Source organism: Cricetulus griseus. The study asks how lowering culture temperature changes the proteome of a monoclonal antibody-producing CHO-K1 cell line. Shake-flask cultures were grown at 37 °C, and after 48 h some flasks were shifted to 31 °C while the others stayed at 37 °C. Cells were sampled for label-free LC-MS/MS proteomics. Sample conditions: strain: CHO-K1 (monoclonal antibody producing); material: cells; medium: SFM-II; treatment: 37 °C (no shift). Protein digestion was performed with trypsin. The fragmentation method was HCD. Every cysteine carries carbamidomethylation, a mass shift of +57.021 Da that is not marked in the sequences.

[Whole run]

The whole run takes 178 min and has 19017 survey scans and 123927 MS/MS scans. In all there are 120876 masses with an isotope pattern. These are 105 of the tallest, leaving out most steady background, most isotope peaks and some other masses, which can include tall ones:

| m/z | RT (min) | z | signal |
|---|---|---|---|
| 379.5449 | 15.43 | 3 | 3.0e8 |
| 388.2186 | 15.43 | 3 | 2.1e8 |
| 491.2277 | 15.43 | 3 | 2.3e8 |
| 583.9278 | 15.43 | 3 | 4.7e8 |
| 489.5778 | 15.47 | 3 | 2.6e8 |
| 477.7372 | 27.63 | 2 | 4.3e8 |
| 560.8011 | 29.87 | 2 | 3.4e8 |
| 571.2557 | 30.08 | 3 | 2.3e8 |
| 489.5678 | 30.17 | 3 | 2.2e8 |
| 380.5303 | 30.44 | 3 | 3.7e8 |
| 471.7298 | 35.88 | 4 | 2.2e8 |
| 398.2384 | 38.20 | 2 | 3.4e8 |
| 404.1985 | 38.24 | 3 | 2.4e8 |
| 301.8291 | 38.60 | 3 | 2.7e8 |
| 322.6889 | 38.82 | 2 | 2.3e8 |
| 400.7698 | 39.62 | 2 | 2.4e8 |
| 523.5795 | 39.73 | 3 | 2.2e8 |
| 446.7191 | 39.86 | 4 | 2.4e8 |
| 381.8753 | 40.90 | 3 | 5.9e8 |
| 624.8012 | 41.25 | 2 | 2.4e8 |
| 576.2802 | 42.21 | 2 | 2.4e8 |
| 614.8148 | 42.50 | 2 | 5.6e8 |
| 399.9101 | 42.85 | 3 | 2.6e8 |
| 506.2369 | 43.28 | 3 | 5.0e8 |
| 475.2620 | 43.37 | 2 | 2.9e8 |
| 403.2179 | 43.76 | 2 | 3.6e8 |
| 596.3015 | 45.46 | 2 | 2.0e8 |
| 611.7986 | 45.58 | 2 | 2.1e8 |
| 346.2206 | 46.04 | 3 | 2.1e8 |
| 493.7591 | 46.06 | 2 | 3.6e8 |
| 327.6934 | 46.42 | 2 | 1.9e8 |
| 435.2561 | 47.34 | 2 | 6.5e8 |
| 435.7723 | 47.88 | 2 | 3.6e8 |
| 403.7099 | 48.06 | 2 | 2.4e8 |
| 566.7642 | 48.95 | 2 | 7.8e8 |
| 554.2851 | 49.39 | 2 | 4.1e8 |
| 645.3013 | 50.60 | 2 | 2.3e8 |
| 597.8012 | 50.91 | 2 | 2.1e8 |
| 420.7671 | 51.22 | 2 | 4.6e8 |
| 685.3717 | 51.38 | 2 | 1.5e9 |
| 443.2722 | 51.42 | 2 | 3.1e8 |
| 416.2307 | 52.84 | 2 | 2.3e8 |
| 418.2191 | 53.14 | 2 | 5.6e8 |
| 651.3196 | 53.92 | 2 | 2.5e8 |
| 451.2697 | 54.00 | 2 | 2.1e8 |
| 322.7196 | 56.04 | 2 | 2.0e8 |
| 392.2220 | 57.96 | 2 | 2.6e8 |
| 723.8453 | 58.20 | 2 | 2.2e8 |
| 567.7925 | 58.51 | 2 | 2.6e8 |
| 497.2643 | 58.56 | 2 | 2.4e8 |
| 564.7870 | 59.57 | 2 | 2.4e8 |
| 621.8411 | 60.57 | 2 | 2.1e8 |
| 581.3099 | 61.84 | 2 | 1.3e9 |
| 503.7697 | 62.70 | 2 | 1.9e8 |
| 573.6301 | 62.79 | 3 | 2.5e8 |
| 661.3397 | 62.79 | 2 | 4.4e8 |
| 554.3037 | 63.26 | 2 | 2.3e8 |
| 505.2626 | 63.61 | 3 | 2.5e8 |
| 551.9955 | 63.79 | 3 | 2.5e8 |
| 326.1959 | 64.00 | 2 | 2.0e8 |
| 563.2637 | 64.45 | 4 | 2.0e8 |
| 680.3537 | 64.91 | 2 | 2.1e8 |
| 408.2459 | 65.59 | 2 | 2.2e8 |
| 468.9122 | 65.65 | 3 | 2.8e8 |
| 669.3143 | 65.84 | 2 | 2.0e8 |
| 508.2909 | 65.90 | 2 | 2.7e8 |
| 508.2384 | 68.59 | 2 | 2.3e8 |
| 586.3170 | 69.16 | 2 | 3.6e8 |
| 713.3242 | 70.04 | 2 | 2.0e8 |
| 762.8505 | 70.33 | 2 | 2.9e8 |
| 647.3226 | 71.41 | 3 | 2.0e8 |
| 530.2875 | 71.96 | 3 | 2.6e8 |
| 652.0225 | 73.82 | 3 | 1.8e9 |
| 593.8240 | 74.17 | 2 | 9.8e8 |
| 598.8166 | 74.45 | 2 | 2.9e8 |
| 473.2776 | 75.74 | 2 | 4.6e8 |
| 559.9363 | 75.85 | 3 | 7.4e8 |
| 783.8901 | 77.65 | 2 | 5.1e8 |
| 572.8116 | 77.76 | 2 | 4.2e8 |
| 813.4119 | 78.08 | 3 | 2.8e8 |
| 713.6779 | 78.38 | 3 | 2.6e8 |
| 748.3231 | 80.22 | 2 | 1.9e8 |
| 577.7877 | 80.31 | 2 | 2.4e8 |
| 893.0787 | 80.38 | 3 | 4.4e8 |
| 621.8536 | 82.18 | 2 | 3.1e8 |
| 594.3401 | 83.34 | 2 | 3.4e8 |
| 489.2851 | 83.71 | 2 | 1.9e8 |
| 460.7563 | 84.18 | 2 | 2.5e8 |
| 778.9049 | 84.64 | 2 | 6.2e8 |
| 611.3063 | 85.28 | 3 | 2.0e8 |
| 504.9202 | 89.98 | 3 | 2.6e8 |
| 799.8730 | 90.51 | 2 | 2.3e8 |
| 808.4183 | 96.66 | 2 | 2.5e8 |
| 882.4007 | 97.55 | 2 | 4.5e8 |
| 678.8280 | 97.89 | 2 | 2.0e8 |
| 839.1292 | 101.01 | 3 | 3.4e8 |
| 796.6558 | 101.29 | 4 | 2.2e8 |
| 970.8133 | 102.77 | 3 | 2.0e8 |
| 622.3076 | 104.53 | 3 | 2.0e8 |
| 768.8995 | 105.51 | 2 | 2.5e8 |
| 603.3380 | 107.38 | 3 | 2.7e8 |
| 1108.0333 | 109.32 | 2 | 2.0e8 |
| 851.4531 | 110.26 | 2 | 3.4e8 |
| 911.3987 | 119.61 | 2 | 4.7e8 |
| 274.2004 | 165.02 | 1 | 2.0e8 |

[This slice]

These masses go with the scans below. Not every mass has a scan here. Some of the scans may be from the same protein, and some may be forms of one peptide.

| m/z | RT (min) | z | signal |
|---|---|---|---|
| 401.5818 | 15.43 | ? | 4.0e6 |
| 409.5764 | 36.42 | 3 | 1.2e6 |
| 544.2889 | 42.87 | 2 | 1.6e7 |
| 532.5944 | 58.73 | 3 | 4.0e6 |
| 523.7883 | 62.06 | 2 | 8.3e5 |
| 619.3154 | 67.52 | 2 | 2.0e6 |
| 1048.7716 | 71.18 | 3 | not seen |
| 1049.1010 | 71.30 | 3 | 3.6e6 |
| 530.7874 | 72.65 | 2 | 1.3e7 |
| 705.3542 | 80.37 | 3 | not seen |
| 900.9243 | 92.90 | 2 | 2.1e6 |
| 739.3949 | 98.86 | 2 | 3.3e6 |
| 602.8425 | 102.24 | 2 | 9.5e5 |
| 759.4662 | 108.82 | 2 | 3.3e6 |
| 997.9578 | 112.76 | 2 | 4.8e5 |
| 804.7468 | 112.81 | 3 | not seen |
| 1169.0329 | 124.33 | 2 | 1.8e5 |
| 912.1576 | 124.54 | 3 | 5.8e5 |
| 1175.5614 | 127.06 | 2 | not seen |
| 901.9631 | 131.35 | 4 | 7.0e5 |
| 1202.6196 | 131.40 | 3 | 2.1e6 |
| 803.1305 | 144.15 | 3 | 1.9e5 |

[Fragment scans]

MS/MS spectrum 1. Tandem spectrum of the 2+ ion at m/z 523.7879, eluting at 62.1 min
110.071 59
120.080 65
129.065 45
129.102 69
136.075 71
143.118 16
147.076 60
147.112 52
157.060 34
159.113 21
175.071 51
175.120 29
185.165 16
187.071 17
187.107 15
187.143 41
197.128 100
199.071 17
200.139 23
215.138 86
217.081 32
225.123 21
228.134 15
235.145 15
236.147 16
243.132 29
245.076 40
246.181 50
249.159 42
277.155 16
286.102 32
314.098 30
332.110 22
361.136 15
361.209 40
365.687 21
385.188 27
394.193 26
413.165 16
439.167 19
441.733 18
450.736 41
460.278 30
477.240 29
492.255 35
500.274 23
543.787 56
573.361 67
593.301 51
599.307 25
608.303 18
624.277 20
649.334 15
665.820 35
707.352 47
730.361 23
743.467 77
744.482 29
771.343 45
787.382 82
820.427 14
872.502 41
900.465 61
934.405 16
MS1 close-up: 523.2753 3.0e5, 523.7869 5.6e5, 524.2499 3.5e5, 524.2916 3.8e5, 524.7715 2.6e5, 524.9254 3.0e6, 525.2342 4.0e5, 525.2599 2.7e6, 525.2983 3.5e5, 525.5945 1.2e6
ID: SSEGILVDVK (99%)
Assignments:
mz,ion
129.102,y_1-H2O+
147.076,a_2+
147.112,y_1+
157.060,b_2-H2O+
175.071,b_2+
246.181,y_2+
286.102,b_3-H2O+
361.136,b_4+
361.209,y_3+
460.278,y_4+
573.361,y_5+
743.467,y_7+
872.502,y_8+
900.465,b_9+

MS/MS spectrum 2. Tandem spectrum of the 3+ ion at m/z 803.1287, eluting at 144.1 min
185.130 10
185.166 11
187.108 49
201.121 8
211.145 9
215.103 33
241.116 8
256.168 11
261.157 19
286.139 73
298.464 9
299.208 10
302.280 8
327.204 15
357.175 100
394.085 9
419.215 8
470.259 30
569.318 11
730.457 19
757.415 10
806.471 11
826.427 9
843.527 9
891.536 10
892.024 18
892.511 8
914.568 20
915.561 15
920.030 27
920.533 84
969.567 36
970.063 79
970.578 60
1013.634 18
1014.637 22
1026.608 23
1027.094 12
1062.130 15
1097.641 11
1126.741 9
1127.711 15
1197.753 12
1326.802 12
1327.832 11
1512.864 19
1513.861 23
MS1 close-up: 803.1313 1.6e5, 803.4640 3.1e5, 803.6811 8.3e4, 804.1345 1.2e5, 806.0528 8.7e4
ID: DVAAIVGGLVDAEALVALKDLLNK (99%)
Assignments:
mz,ion
185.130,int. AI
187.108,a_2+
215.103,b_2+
256.168,int. AAI
261.157,y_2+
286.139,b_3+
327.204,int. IVGG
357.175,b_4+
470.259,b_5+
569.318,b_6+
730.457,y_6+
806.471,y_15++
843.527,y_7+
891.536,y_17++
914.568,y_8+
920.030,y_18++
969.567,y_19++
970.063,y_19++ iso1
1013.634,y_9+
1014.637,y_9+ iso1
1197.753,y_11+
1326.802,y_12+
1512.864,y_14+
1513.861,y_14+ iso1

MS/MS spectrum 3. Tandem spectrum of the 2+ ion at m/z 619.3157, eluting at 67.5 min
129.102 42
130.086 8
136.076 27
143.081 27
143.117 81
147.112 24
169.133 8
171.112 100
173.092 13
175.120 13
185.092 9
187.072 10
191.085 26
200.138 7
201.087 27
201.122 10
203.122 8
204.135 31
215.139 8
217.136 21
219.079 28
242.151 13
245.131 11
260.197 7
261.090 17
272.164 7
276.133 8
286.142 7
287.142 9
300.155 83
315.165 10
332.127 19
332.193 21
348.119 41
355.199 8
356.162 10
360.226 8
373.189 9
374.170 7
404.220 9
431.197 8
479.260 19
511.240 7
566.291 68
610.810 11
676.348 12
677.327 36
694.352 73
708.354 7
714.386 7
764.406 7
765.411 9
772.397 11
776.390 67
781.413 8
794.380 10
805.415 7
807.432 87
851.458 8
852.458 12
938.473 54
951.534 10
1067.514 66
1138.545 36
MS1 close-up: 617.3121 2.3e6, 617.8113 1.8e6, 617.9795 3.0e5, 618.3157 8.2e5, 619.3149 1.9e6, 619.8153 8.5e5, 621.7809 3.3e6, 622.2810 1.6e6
ID: VAEMLQSFQGK (99%)
Assignments:
mz,ion
129.102,y_1-H2O+
130.086,y_1-NH3+
143.117,a_2+
147.112,y_1+
171.112,b_2+
173.092,int. AE-CO
201.087,int. AE
204.135,y_2+
217.136,int. ML-CO
242.151,int. LQ
245.131,int. ML
261.090,int. EM
276.133,int. FQ
300.155,b_3+
315.165,y_3-NH3+
332.127,int. AEM
332.193,y_3+
373.189,int. MLQ
404.220,y_7++
431.197,b_4+
479.260,y_4+
566.291,y_5+
676.348,y_6-H2O+
677.327,y_6-NH3+
694.352,y_6+
807.432,y_7+
938.473,y_8+
1067.514,y_9+
1138.545,y_10+

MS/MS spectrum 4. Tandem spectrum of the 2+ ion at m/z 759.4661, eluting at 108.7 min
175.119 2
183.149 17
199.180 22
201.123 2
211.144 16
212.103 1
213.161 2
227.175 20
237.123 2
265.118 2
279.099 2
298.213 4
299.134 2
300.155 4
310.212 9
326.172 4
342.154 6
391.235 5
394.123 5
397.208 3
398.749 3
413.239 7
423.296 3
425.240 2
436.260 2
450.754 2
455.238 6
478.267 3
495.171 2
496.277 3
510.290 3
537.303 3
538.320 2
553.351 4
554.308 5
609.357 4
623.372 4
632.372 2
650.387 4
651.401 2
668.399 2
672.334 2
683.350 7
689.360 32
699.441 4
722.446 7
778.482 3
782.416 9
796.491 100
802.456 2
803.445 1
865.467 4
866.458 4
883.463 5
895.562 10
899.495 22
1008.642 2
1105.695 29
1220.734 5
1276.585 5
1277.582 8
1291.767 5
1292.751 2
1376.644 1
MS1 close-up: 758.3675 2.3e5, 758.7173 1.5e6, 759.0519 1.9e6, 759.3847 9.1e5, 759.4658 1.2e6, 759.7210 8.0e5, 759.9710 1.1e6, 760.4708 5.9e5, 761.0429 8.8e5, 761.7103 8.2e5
ID: LLADPLVPPQLTIK (99%)
Assignments:
mz,ion
183.149,int. PL-CO
199.180,a_2+
211.144,int. PL
213.161,int. LV
227.175,b_2+
298.213,b_3+
300.155,int. LAD
310.212,int. PLV
326.172,int. DPL
397.208,int. LADP
398.749,y_7++
413.239,b_4+
425.240,int. DPLV
510.290,b_5+
537.303,int. PPQLT
553.351,y_10++
623.372,b_6+
632.372,int. PLVPPQ
650.387,int. PPQLTI
699.441,y_6+
722.446,b_7+
778.482,y_7-H2O+
796.491,y_7+
895.562,y_8+
1008.642,y_9+
1105.695,y_10+
1220.734,y_11+
1291.767,y_12+
Probable co-eluting peptide: GFHLVEVTYDDVPIPNSPFK, charge 3, m/z 758.72; its peaks: b_3+ 342.154, y_3+ 391.235, b_4+ 455.238, y_4+ 478.267, b_5+ 554.308, b_6+ 683.350, y_6+ 689.360, b_7+ 782.416, b_8+ 883.463, y_8+ 899.495, b_11+ 1276.585

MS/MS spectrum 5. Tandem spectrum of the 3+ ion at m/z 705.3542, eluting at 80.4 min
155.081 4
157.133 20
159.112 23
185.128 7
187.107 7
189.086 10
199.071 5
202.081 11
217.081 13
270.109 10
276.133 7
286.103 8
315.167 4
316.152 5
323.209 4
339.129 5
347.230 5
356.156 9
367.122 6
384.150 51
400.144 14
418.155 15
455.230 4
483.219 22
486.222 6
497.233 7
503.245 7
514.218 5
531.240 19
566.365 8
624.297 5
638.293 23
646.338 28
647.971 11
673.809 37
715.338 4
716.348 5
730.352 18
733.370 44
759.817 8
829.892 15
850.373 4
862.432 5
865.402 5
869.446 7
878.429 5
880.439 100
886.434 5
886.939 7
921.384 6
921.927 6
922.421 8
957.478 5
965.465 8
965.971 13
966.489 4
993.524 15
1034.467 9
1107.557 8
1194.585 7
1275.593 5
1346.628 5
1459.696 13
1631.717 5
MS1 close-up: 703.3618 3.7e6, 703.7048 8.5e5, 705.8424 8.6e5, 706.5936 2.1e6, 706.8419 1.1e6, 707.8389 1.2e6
ID: ALGTIGESNYHFGVTYVGTK (50%)
Assignments:
mz,ion
157.133,a_2+
185.128,b_2+
715.338,b_14-NH3++
829.892,y_15++
886.434,y_16++
886.939,y_16++ iso1
965.465,y_18++
965.971,y_18++ iso1

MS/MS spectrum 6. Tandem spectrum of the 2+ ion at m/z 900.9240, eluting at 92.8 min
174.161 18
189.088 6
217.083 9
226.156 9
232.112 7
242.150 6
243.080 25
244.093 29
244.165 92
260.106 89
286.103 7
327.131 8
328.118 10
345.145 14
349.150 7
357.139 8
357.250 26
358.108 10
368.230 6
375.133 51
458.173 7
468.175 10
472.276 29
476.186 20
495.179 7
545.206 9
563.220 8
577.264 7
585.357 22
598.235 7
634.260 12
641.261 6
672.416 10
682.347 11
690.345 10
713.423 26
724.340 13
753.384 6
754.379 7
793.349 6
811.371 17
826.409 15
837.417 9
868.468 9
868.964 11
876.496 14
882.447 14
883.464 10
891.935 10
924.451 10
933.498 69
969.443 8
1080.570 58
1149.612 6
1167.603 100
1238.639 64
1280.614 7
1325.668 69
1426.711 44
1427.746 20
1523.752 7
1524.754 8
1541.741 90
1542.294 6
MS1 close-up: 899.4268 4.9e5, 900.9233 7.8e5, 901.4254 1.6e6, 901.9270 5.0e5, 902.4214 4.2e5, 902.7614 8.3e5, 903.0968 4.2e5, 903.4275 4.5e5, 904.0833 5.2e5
ID: MQDTSASFGYQLDLPK (99%)
Assignments:
mz,ion
189.088,int. TS
217.083,int. DT
226.156,y_2-H2O+
232.112,a_2+
242.150,int. QL
243.080,b_2-NH3+
244.093,int. QD
244.165,y_2+
260.106,b_2+
349.150,int. GYQ
357.250,y_3+
358.108,b_3-NH3+
375.133,b_3+
458.173,b_4-H2O+
472.276,y_4+
476.186,b_4+
545.206,b_5-H2O+
563.220,b_5+
585.357,y_5+
713.423,y_6+
826.409,y_15-H2O++
933.498,y_8+
1080.570,y_9+
1167.603,y_10+
1238.639,y_11+
1325.668,y_12+
1426.711,y_13+
1523.752,y_14-H2O+
1524.754,y_14-H2O+ iso1
1541.741,y_14+

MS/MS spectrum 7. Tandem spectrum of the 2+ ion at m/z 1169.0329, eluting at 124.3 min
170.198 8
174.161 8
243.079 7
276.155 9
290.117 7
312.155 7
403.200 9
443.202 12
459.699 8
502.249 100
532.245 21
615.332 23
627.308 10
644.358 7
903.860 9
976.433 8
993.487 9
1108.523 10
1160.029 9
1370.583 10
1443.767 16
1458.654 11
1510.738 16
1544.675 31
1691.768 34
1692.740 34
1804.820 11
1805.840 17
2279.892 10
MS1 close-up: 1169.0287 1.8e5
ID: ELSMAIFSSDFDQSYLPEEK selected as M+1 (90%)
Assignments:
mz,ion
276.155,y_2+
290.117,int. SMA
312.155,b_3-H2O+
403.200,int. LSMA
443.202,b_4-H2O+
502.249,y_4+
532.245,b_5+
615.332,y_5+
627.308,b_6-H2O+
993.487,y_8+
1108.523,y_9+
1160.029,prec-NH3++
1544.675,y_13+
1691.768,y_14+
1804.820,y_15+

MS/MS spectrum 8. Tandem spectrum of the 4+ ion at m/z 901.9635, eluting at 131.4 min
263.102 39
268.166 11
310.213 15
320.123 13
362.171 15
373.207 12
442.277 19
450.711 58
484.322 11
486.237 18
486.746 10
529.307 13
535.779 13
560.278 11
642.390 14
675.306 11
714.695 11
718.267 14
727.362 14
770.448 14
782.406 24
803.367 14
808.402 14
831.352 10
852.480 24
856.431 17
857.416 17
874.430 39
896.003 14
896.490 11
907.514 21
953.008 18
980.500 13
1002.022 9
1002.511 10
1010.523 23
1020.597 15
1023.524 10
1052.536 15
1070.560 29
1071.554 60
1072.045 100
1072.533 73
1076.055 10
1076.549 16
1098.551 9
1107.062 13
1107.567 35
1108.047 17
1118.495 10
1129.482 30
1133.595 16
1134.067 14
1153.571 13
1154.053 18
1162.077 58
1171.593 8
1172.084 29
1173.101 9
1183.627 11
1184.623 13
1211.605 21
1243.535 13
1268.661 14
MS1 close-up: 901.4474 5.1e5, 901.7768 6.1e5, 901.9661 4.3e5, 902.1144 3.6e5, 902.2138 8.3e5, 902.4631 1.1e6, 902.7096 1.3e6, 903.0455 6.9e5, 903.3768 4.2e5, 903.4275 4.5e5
ID: QLSPTEAFPVLVGDMDNSGSLNAQIIHQLSPGLR (90%)
Assignments:
mz,ion
268.166,int. PGL
310.213,int. PVL
442.277,y_4+
529.307,y_5+
642.390,y_6+
727.362,b_7+
770.448,y_7+
852.480,y_16++
856.431,b_8-H2O+
857.416,b_8-NH3+
874.430,b_8+
896.003,y_17++
907.514,y_8+
953.008,y_18++
1002.022,y_19-NH3++
1010.523,y_19++
1020.597,y_9+
1052.536,b_10-H2O+
1070.560,b_10+
1076.055,y_20++
1076.549,y_20++ iso1
1153.571,y_22-NH3++
1162.077,y_22++
1183.627,b_11+
1184.623,b_11+ iso1
1211.605,y_23++

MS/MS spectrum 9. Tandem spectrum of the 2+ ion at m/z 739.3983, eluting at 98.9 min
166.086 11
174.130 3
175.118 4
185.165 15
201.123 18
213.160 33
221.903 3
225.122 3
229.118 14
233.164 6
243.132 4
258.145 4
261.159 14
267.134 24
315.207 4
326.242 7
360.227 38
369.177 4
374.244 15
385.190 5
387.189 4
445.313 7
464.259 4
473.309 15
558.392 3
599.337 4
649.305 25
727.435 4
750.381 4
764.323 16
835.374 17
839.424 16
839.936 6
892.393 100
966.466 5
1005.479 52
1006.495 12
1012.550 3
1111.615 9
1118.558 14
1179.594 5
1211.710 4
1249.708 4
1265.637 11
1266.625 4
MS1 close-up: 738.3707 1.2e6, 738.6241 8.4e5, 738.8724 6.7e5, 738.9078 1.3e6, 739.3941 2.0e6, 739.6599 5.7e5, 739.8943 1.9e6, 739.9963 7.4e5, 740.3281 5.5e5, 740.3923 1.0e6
ID: VLFLLGADGGCVTR (90%)
Assignments:
mz,ion
175.118,y_1+
185.165,a_2+
201.123,int. VT
213.160,b_2+
233.164,int. LF-CO
261.159,int. LF
360.227,b_3+
374.244,int. LFL
445.313,a_4+
473.309,b_4+
649.305,y_6+
764.323,y_7+
835.374,y_8+
892.393,y_9+
1005.479,y_10+
1118.558,y_11+
1265.637,y_12+

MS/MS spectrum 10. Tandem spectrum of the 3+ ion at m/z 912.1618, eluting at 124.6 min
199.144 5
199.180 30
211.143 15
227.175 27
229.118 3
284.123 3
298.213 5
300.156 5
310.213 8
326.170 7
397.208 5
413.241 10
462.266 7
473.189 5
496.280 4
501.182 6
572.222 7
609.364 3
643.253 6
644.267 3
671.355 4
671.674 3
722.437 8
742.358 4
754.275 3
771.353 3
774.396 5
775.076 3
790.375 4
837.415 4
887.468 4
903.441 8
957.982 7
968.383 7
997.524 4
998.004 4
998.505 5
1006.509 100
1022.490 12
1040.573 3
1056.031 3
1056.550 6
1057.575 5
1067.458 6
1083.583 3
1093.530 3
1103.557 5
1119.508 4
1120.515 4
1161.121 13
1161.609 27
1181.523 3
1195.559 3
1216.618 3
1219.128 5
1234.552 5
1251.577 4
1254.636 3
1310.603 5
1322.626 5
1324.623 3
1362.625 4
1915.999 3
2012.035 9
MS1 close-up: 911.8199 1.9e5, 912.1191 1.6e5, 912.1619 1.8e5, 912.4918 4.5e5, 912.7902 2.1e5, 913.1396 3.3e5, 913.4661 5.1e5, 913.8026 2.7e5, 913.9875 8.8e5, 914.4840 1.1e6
ID: LLADPLVPPQLTIKDFYMTDSISR selected as M+1 (90%)
Assignments:
mz,ion
199.180,a_2+
211.143,int. PL
227.175,b_2+
284.123,int. ADP
298.213,b_3+
300.156,int. LAD
310.213,int. PLV
326.170,int. DPL
397.208,int. LADP
413.241,b_4+
462.266,y_4+
722.437,b_7+
957.982,y_16++
997.524,y_17-H2O++
998.004,y_17-NH3++
998.505,y_17-NH3++ iso1
1006.509,y_17++
1056.031,y_18++
1119.508,y_9+
1120.515,y_9+ iso1
1161.121,y_20++
1234.552,y_10+
1362.625,y_11+
2012.035,y_17+

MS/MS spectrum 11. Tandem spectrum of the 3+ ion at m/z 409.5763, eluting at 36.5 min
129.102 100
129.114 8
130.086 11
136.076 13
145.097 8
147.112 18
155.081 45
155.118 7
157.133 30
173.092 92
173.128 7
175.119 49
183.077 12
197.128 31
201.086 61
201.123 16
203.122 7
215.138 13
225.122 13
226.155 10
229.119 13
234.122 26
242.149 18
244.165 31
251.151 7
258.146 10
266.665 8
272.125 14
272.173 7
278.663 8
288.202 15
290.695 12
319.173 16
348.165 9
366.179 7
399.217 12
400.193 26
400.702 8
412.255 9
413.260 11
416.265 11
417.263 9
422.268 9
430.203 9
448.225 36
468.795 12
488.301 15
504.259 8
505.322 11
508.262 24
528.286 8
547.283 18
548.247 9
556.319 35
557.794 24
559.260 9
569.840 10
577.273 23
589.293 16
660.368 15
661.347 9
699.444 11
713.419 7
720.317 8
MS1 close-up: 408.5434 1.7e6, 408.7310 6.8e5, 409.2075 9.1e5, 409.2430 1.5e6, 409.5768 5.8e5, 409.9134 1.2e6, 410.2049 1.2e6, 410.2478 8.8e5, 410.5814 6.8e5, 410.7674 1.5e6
ID: no reliable match

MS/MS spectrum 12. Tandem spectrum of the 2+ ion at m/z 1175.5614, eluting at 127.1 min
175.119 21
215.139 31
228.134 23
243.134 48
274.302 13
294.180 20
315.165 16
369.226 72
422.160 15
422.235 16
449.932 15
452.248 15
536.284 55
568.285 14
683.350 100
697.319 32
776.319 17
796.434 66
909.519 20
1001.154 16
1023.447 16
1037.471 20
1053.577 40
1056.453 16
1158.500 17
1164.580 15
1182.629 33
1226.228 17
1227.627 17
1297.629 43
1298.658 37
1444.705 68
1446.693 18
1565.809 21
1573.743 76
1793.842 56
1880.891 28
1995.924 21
ID: ELLNSGYEFDEGSIIFNQFK (99%)
Assignments:
mz,ion
215.139,a_2+
228.134,int. LN
243.134,b_2+
294.180,y_2+
315.165,int. LNS
422.235,y_3+
452.248,b_4-H2O+
536.284,y_4+
683.350,y_5+
796.434,y_6+
909.519,y_7+
1053.577,y_9+
1182.629,y_10+
1297.629,y_11+
1444.705,y_12+
1573.743,y_13+
1793.842,y_15+
1880.891,y_16+

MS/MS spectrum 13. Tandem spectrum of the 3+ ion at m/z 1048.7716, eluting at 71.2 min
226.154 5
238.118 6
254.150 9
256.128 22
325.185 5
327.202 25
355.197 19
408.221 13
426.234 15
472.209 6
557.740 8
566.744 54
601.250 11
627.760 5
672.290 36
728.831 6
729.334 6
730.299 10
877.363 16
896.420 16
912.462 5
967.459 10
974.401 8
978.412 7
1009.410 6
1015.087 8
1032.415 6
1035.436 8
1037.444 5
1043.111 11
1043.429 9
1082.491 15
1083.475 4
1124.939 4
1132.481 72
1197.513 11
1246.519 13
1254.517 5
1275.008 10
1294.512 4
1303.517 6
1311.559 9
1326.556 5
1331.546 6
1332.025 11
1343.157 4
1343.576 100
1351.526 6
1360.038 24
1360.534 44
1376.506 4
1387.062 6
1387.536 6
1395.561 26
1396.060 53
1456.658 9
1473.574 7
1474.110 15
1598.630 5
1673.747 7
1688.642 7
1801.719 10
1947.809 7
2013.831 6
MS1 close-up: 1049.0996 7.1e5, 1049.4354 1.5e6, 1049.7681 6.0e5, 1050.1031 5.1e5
ID: TPGVAGGGGGGGAADDGGCGCLPNPGTFEECHR (98%)
Assignments:
mz,ion
238.118,b_3-H2O+
254.150,int. PGV
256.128,b_3+
325.185,int. LPN
327.202,a_4+
355.197,b_4+
408.221,b_5-H2O+
426.234,b_5+
472.209,y_3+
557.740,y_9-H2O++
566.744,y_9++
601.250,y_4+
672.290,y_11++
728.831,y_12++
729.334,y_12++ iso1
730.299,y_5+
877.363,y_6+
896.420,b_13+
967.459,b_14+
974.401,y_17++
978.412,y_7+
1015.087,y_32+++
1035.436,y_8+
1043.111,prec-NH3+++
1082.491,b_15+
1124.939,y_20++
1132.481,y_9+
1197.513,b_16+
1246.519,y_10+
1254.517,b_17+
1294.512,y_26-NH3++
1311.559,b_18+
1326.556,y_11-NH3+
1331.546,y_27++
1343.576,y_11+
1351.526,y_28-NH3++
1360.038,y_28++
1360.534,y_28++ iso1
1387.062,y_29-NH3++
1395.561,y_29++
1396.060,y_29++ iso1
1456.658,y_12+
1473.574,y_31++
1688.642,b_21+
1801.719,b_22+
1947.809,y_17+

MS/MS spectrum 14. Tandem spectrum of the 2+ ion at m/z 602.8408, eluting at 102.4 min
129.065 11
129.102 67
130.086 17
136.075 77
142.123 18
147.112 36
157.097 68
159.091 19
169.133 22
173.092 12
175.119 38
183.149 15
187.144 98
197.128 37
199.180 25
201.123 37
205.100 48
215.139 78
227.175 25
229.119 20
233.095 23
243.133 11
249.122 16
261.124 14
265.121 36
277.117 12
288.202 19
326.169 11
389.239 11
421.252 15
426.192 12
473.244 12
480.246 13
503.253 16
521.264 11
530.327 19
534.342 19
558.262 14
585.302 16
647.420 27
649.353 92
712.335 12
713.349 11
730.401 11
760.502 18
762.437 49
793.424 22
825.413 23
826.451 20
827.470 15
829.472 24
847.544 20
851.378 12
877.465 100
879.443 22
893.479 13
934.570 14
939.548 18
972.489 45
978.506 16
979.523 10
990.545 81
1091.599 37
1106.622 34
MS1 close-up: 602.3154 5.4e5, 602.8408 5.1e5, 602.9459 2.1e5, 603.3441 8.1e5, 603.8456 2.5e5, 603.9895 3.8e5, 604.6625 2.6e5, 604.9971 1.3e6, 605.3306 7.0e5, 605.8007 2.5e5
ID: LTIDLPYLEK (99%)
Assignments:
mz,ion
129.102,y_1-H2O+
130.086,y_1-NH3+
136.075,imm(Y)
147.112,y_1+
187.144,a_2+
197.128,b_2-H2O+
215.139,b_2+
326.169,int. DLP
389.239,y_3+
649.353,y_5+
762.437,y_6+
877.465,y_7+
990.545,y_8+
1091.599,y_9+

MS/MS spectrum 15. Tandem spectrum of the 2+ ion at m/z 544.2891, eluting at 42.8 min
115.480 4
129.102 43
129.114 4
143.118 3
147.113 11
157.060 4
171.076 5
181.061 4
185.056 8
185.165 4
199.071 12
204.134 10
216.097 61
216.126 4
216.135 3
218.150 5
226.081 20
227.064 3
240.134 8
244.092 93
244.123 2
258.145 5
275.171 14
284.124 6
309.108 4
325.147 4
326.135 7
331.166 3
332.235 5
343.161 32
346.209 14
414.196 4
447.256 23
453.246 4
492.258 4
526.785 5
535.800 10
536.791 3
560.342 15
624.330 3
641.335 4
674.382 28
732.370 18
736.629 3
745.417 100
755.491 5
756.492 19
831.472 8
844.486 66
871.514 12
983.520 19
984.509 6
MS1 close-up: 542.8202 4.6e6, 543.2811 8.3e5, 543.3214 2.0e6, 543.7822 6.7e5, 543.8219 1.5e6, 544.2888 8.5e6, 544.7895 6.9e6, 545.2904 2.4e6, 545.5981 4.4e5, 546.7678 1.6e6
ID: NEVANLTAAGK (99%)
Assignments:
mz,ion
129.102,y_1-H2O+
147.113,y_1+
204.134,y_2+
216.097,a_2+
226.081,b_2-H2O+
227.064,b_2-NH3+
244.092,b_2+
258.145,y_3-NH3+
275.171,y_3+
325.147,b_3-H2O+
326.135,b_3-NH3+
343.161,b_3+
346.209,y_4+
414.196,b_4+
447.256,y_5+
560.342,y_6+
674.382,y_7+
745.417,y_8+
844.486,y_9+

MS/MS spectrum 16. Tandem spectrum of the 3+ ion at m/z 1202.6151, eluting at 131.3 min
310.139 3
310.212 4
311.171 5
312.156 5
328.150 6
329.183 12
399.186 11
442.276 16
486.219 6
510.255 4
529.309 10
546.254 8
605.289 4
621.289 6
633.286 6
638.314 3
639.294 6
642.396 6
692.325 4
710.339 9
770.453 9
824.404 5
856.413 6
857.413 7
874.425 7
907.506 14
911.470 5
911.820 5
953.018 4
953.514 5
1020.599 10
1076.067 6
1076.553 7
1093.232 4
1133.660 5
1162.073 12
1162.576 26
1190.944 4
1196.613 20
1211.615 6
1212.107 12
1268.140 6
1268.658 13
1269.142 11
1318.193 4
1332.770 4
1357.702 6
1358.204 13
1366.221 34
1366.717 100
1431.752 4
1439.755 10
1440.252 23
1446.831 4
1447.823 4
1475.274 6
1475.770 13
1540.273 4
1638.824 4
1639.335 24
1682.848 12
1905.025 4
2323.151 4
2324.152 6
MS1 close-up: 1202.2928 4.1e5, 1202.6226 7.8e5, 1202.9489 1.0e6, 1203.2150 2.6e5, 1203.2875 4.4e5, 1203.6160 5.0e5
ID: QLSPTEAFPVLVGDMDN(+0.98)SGSLNAQIIHQLSPGLR (45%); or QLSPTEAFPVLVGDMDNSGSLN(+0.98)AQIIHQLSPGLR (35%)
The doubt is over which residue is modified.
Assignments, taking the likeliest candidate:
mz,ion
310.139,int. PTE-H2O
310.212,int. PVL
311.171,b_3-H2O+
312.156,b_3-NH3+
328.150,int. PTE
329.183,b_3+
399.186,int. PTEA
442.276,y_4+
510.255,b_5-NH3+
529.309,y_5+
546.254,int. PTEAF
638.314,b_6-H2O+
639.294,b_6-NH3+
642.396,y_6+
710.339,b_7-NH3+
770.453,y_7+
856.413,b_8-H2O+
857.413,b_8-NH3+
874.425,b_8+
907.506,y_8+
953.514,y_18++
1020.599,y_9+
1076.553,y_20++
1093.232,y_31+++
1133.660,y_10+
1162.576,y_22++
1196.613,prec-H2O+++
1212.107,y_23++
1268.658,y_24++
1318.193,y_25++
1332.770,y_12+
1357.702,y_26-H2O++
1358.204,y_26-NH3++
1366.717,y_26++
1431.752,y_27-NH3++
1440.252,y_27++
1446.831,y_13+
1447.823,y_13+ iso1
1475.770,y_28++
1540.273,y_29++
1639.335,y_31++
1682.848,y_32++
2324.152,y_22+

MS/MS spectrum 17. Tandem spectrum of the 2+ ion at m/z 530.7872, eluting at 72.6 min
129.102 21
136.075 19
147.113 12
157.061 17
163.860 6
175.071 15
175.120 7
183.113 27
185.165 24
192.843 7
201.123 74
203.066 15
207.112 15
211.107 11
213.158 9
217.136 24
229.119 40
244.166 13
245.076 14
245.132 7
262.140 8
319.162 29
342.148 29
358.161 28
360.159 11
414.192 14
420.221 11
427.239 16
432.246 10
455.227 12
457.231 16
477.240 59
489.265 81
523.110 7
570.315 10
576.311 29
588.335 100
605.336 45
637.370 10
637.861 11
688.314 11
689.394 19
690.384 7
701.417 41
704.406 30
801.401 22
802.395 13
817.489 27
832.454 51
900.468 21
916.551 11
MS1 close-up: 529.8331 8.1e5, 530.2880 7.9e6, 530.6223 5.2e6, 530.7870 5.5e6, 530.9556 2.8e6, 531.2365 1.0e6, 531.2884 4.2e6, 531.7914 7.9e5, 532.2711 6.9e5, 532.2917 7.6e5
ID: EVMIVGIGDK (99%)
Assignments:
mz,ion
129.102,y_1-H2O+
147.113,y_1+
185.165,int. IV-CO
201.123,a_2+
211.107,b_2-H2O+
213.158,int. IV
217.136,int. MI-CO
229.119,b_2+
245.132,int. MI
262.140,y_2+
319.162,y_3+
342.148,b_3-H2O+
360.159,b_3+
432.246,y_4+
455.227,b_4-H2O+
489.265,y_5+
588.335,y_6+
701.417,y_7+
832.454,y_8+
Probable co-eluting peptide: KSDIDEIVLVGGSTR, charge 3, m/z 530.29; its peaks: y_1+ 175.120, y_4+ 420.221, y_5+ 477.240, y_6+ 576.311, b_6+ 688.314, y_7+ 689.394, b_7+ 801.401, b_8+ 900.468

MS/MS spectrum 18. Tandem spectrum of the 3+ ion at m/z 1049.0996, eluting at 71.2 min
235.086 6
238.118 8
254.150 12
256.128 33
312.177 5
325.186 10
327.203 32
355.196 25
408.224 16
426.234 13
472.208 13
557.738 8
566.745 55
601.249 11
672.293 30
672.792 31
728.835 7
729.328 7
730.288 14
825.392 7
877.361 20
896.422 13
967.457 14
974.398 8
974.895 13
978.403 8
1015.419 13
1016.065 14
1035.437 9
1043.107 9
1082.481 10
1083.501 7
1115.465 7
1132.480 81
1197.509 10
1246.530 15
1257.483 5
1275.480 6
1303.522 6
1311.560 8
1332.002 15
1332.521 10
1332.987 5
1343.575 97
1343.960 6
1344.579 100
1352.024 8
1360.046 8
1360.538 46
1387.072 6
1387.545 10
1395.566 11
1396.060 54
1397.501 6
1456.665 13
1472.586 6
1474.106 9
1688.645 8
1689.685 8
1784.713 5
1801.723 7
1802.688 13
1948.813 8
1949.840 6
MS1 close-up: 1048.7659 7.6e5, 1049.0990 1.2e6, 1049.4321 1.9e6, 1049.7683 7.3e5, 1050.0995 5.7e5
ID: TPGVAGGGGGGGAADDGGCGCLPNPGTFEECHR selected as M+1 (75%)
Assignments:
mz,ion
238.118,b_3-H2O+
254.150,int. PGV
256.128,b_3+
312.177,y_2+
325.186,int. LPN
327.203,a_4+
355.196,b_4+
408.224,b_5-H2O+
426.234,b_5+
472.208,y_3+
557.738,y_9-H2O++
566.745,y_9++
601.249,y_4+
672.293,y_11++
672.792,y_11++ iso1
728.835,y_12++
730.288,y_5+
825.392,b_12+
877.361,y_6+
896.422,b_13+
967.457,b_14+
974.398,y_17++
974.895,y_17++ iso1
978.403,y_7+
1035.437,y_8+
1082.481,b_15+
1115.465,y_9-NH3+
1132.480,y_9+
1197.509,b_16+
1246.530,y_10+
1311.560,b_18+
1343.575,y_11+
1344.579,y_11+ iso1
1360.046,y_28++
1360.538,y_28++ iso1
1395.566,y_29++
1396.060,y_29++ iso1
1456.665,y_12+
1688.645,b_21+
1801.723,b_22+

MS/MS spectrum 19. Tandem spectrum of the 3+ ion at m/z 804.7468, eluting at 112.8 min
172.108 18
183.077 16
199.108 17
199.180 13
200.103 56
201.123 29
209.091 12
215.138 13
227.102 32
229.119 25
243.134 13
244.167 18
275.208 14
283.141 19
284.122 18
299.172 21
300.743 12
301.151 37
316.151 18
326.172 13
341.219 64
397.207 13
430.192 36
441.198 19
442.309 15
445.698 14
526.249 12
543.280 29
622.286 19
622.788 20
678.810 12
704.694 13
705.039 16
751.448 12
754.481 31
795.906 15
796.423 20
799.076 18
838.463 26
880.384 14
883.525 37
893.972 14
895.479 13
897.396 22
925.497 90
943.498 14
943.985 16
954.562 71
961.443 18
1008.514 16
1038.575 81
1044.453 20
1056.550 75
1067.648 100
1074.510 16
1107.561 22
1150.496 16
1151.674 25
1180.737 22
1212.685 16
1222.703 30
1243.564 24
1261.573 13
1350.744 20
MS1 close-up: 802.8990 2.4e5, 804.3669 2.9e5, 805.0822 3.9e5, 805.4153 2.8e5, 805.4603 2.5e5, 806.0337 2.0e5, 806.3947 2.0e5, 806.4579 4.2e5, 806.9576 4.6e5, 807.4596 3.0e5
ID: QATPEVDSSFQAILSSYEALKK (99%)
Assignments:
mz,ion
172.108,a_2+
183.077,b_2-NH3+
199.108,int. TP
200.103,b_2+
201.123,int. LS
209.091,int. PE-H2O
227.102,int. PE
229.119,int. EV
275.208,y_2+
283.141,b_3-H2O+
284.122,b_3-NH3+
301.151,b_3+
326.172,int. PEV
441.198,int. PEVD
442.309,y_4-NH3+
751.448,y_6+
799.076,prec-NH3+++
838.463,y_7+
893.972,y_16++
897.396,b_9-H2O+
925.497,y_8+
943.498,y_17++
1038.575,y_9+
1044.453,b_10-H2O+
1056.550,y_19++
1151.674,y_10+
1222.703,y_11+
1243.564,b_12-H2O+
1261.573,b_12+
1350.744,y_12+

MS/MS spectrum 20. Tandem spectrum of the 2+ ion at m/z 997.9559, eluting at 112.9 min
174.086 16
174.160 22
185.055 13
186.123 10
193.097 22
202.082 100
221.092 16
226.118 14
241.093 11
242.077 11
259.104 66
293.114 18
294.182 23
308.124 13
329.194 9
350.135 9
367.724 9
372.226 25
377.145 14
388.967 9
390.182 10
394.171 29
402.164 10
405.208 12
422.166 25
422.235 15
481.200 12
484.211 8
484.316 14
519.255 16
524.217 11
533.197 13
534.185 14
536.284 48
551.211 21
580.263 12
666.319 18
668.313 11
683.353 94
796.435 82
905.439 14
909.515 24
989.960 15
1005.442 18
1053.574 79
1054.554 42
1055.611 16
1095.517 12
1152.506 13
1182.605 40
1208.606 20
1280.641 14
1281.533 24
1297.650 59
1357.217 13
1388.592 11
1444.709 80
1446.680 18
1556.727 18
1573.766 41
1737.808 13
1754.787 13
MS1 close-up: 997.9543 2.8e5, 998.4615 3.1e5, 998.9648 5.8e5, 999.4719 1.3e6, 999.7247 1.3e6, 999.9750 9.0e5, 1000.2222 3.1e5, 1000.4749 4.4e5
Compared with scan 12, the neutral mass is about 355.21 Da lighter. The peaks in common include scan 12's y_5+, y_6+, y_7+, y_9+, y_10+, y_11+, y_12+ and y_13+.
ID: NSGYEFDEGSIIFNQFK (99%)
Assignments:
mz,ion
174.086,a_2+
185.055,b_2-NH3+
193.097,int. GY-CO
202.082,b_2+
221.092,int. GY
241.093,b_3-H2O+
242.077,b_3-NH3+
259.104,b_3+
293.114,int. YE
294.182,y_2+
308.124,int. SGY
350.135,int. GYE
394.171,a_4+
405.208,y_3-NH3+
422.166,b_4+
422.235,y_3+
519.255,y_4-NH3+
533.197,b_5-H2O+
534.185,b_5-NH3+
536.284,y_4+
551.211,b_5+
666.319,y_5-NH3+
683.353,y_5+
796.435,y_6+
909.515,y_7+
1053.574,y_9+
1182.605,y_10+
1297.650,y_11+
1444.709,y_12+
1556.727,y_13-NH3+
1573.766,y_13+

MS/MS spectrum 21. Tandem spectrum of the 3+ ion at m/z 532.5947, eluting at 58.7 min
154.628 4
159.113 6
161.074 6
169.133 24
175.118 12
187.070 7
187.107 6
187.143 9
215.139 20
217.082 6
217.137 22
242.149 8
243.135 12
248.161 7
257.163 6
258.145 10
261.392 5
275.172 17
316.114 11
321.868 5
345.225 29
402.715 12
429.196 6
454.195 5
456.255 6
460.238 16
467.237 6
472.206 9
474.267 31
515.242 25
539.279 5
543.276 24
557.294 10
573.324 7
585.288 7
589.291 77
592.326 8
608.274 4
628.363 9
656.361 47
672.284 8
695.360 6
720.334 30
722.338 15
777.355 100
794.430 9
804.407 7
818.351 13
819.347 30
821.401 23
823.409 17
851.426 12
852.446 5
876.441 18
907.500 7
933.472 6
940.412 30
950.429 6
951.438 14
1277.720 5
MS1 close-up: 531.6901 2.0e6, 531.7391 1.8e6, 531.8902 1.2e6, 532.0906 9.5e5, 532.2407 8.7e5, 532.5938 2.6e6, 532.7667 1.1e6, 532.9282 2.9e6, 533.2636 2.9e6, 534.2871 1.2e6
ID: VKGEEIYGMDEGIR (99%)
Assignments:
mz,ion
175.118,y_1+
187.070,int. GE
215.139,int. EI-CO
243.135,int. EI
316.114,int. GEE
345.225,y_3+
429.196,int. GEEI
456.255,y_4-H2O+
474.267,y_4+
543.276,b_5+
589.291,y_5+
628.363,a_6+
656.361,b_6+
720.334,y_6+
777.355,y_7+
876.441,b_8+
940.412,y_8+

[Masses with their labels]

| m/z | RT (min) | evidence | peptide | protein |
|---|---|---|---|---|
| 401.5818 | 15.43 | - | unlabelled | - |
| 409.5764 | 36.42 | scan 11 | unlabelled | - |
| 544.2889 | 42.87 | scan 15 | NEVANLTAAGK | ATP synthase subunit gamma (G3GR61) |
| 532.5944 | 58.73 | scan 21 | VKGEEIYGMDEGIR | Ipo9 |
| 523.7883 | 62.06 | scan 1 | SSEGILVDVK | Haus6 |
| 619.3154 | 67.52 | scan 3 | VAEMLQSFQGK | Ndufs1 |
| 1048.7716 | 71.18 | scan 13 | TPGVAGGGGGGGAADDGGCGCLPNPGTFEECHR | Translocase of outer mitochondrial membrane 40 (A0A8C2M1E3) |
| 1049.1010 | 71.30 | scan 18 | TPGVAGGGGGGGAADDGGCGCLPNPGTFEECHR selected as M+1 (uncertain) | Translocase of outer mitochondrial membrane 40 (A0A8C2M1E3), if the peptide is right |
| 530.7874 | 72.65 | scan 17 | EVMIVGIGDK | ATP synthase subunit gamma (G3GR61) |
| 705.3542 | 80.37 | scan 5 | ALGTIGESNYHFGVTYVGTK (only a guess) | Translocase of outer mitochondrial membrane 40 (A0A8C2M1E3), if the peptide is right |
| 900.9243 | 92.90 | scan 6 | MQDTSASFGYQLDLPK | Translocase of outer mitochondrial membrane 40 (A0A8C2M1E3) |
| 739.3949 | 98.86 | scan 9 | VLFLLGADGGCVTR | Ndufs1 |
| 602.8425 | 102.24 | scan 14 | LTIDLPYLEK | Haus6 |
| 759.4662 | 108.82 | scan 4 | LLADPLVPPQLTIK | Ndufs1 |
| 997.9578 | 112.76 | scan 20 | NSGYEFDEGSIIFNQFK | ATP synthase subunit gamma (G3GR61) |
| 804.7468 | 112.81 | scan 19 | QATPEVDSSFQAILSSYEALKK | Haus6 |
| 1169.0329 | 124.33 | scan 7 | ELSMAIFSSDFDQSYLPEEK selected as M+1 | Haus6 |
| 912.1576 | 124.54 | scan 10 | LLADPLVPPQLTIKDFYMTDSISR selected as M+1 | Ndufs1 |
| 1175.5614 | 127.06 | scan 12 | ELLNSGYEFDEGSIIFNQFK | ATP synthase subunit gamma (G3GR61) |
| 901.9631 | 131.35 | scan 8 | QLSPTEAFPVLVGDMDNSGSLNAQIIHQLSPGLR | Translocase of outer mitochondrial membrane 40 (A0A8C2M1E3) |
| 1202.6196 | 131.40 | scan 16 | QLSPTEAFPVLVGDMDN(+0.98)SGSLNAQIIHQLSPGLR (only a guess) | Translocase of outer mitochondrial membrane 40 (A0A8C2M1E3), if the peptide is right |
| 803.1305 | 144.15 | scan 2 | DVAAIVGGLVDAEALVALKDLLNK | Ndufs1 |

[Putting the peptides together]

- Scans 1, 7, 14 and 19: 4 peptides of HAUS augmin-like complex subunit 6 isoform X2 (Haus6, A0A9J7JEU7). These scans cover residues 329-338, 593-602, 619-638 and 791-812 of its 920 residues.
- Scans 2, 3, 4, 9 and 10: 5 peptides of NADH-ubiquinone oxidoreductase 75 kDa subunit, mitochondrial (Ndufs1, G3HDL7). These scans cover residues 326-360, 544-557 and 679-702 of its 727 residues.
- Scans 6, 8 and 13: 3 peptides of Translocase of outer mitochondrial membrane 40 (A0A8C2M1E3). These scans cover residues 55-87, 139-172 and 293-308 of its 360 residues. Scans 5, 16 and 18 may belong here too.
- Scans 12, 15, 17 and 20: 4 peptides of ATP synthase subunit gamma (LOC100760824, G3GR61). These scans cover residues 116-136 and 172-191 of its 298 residues.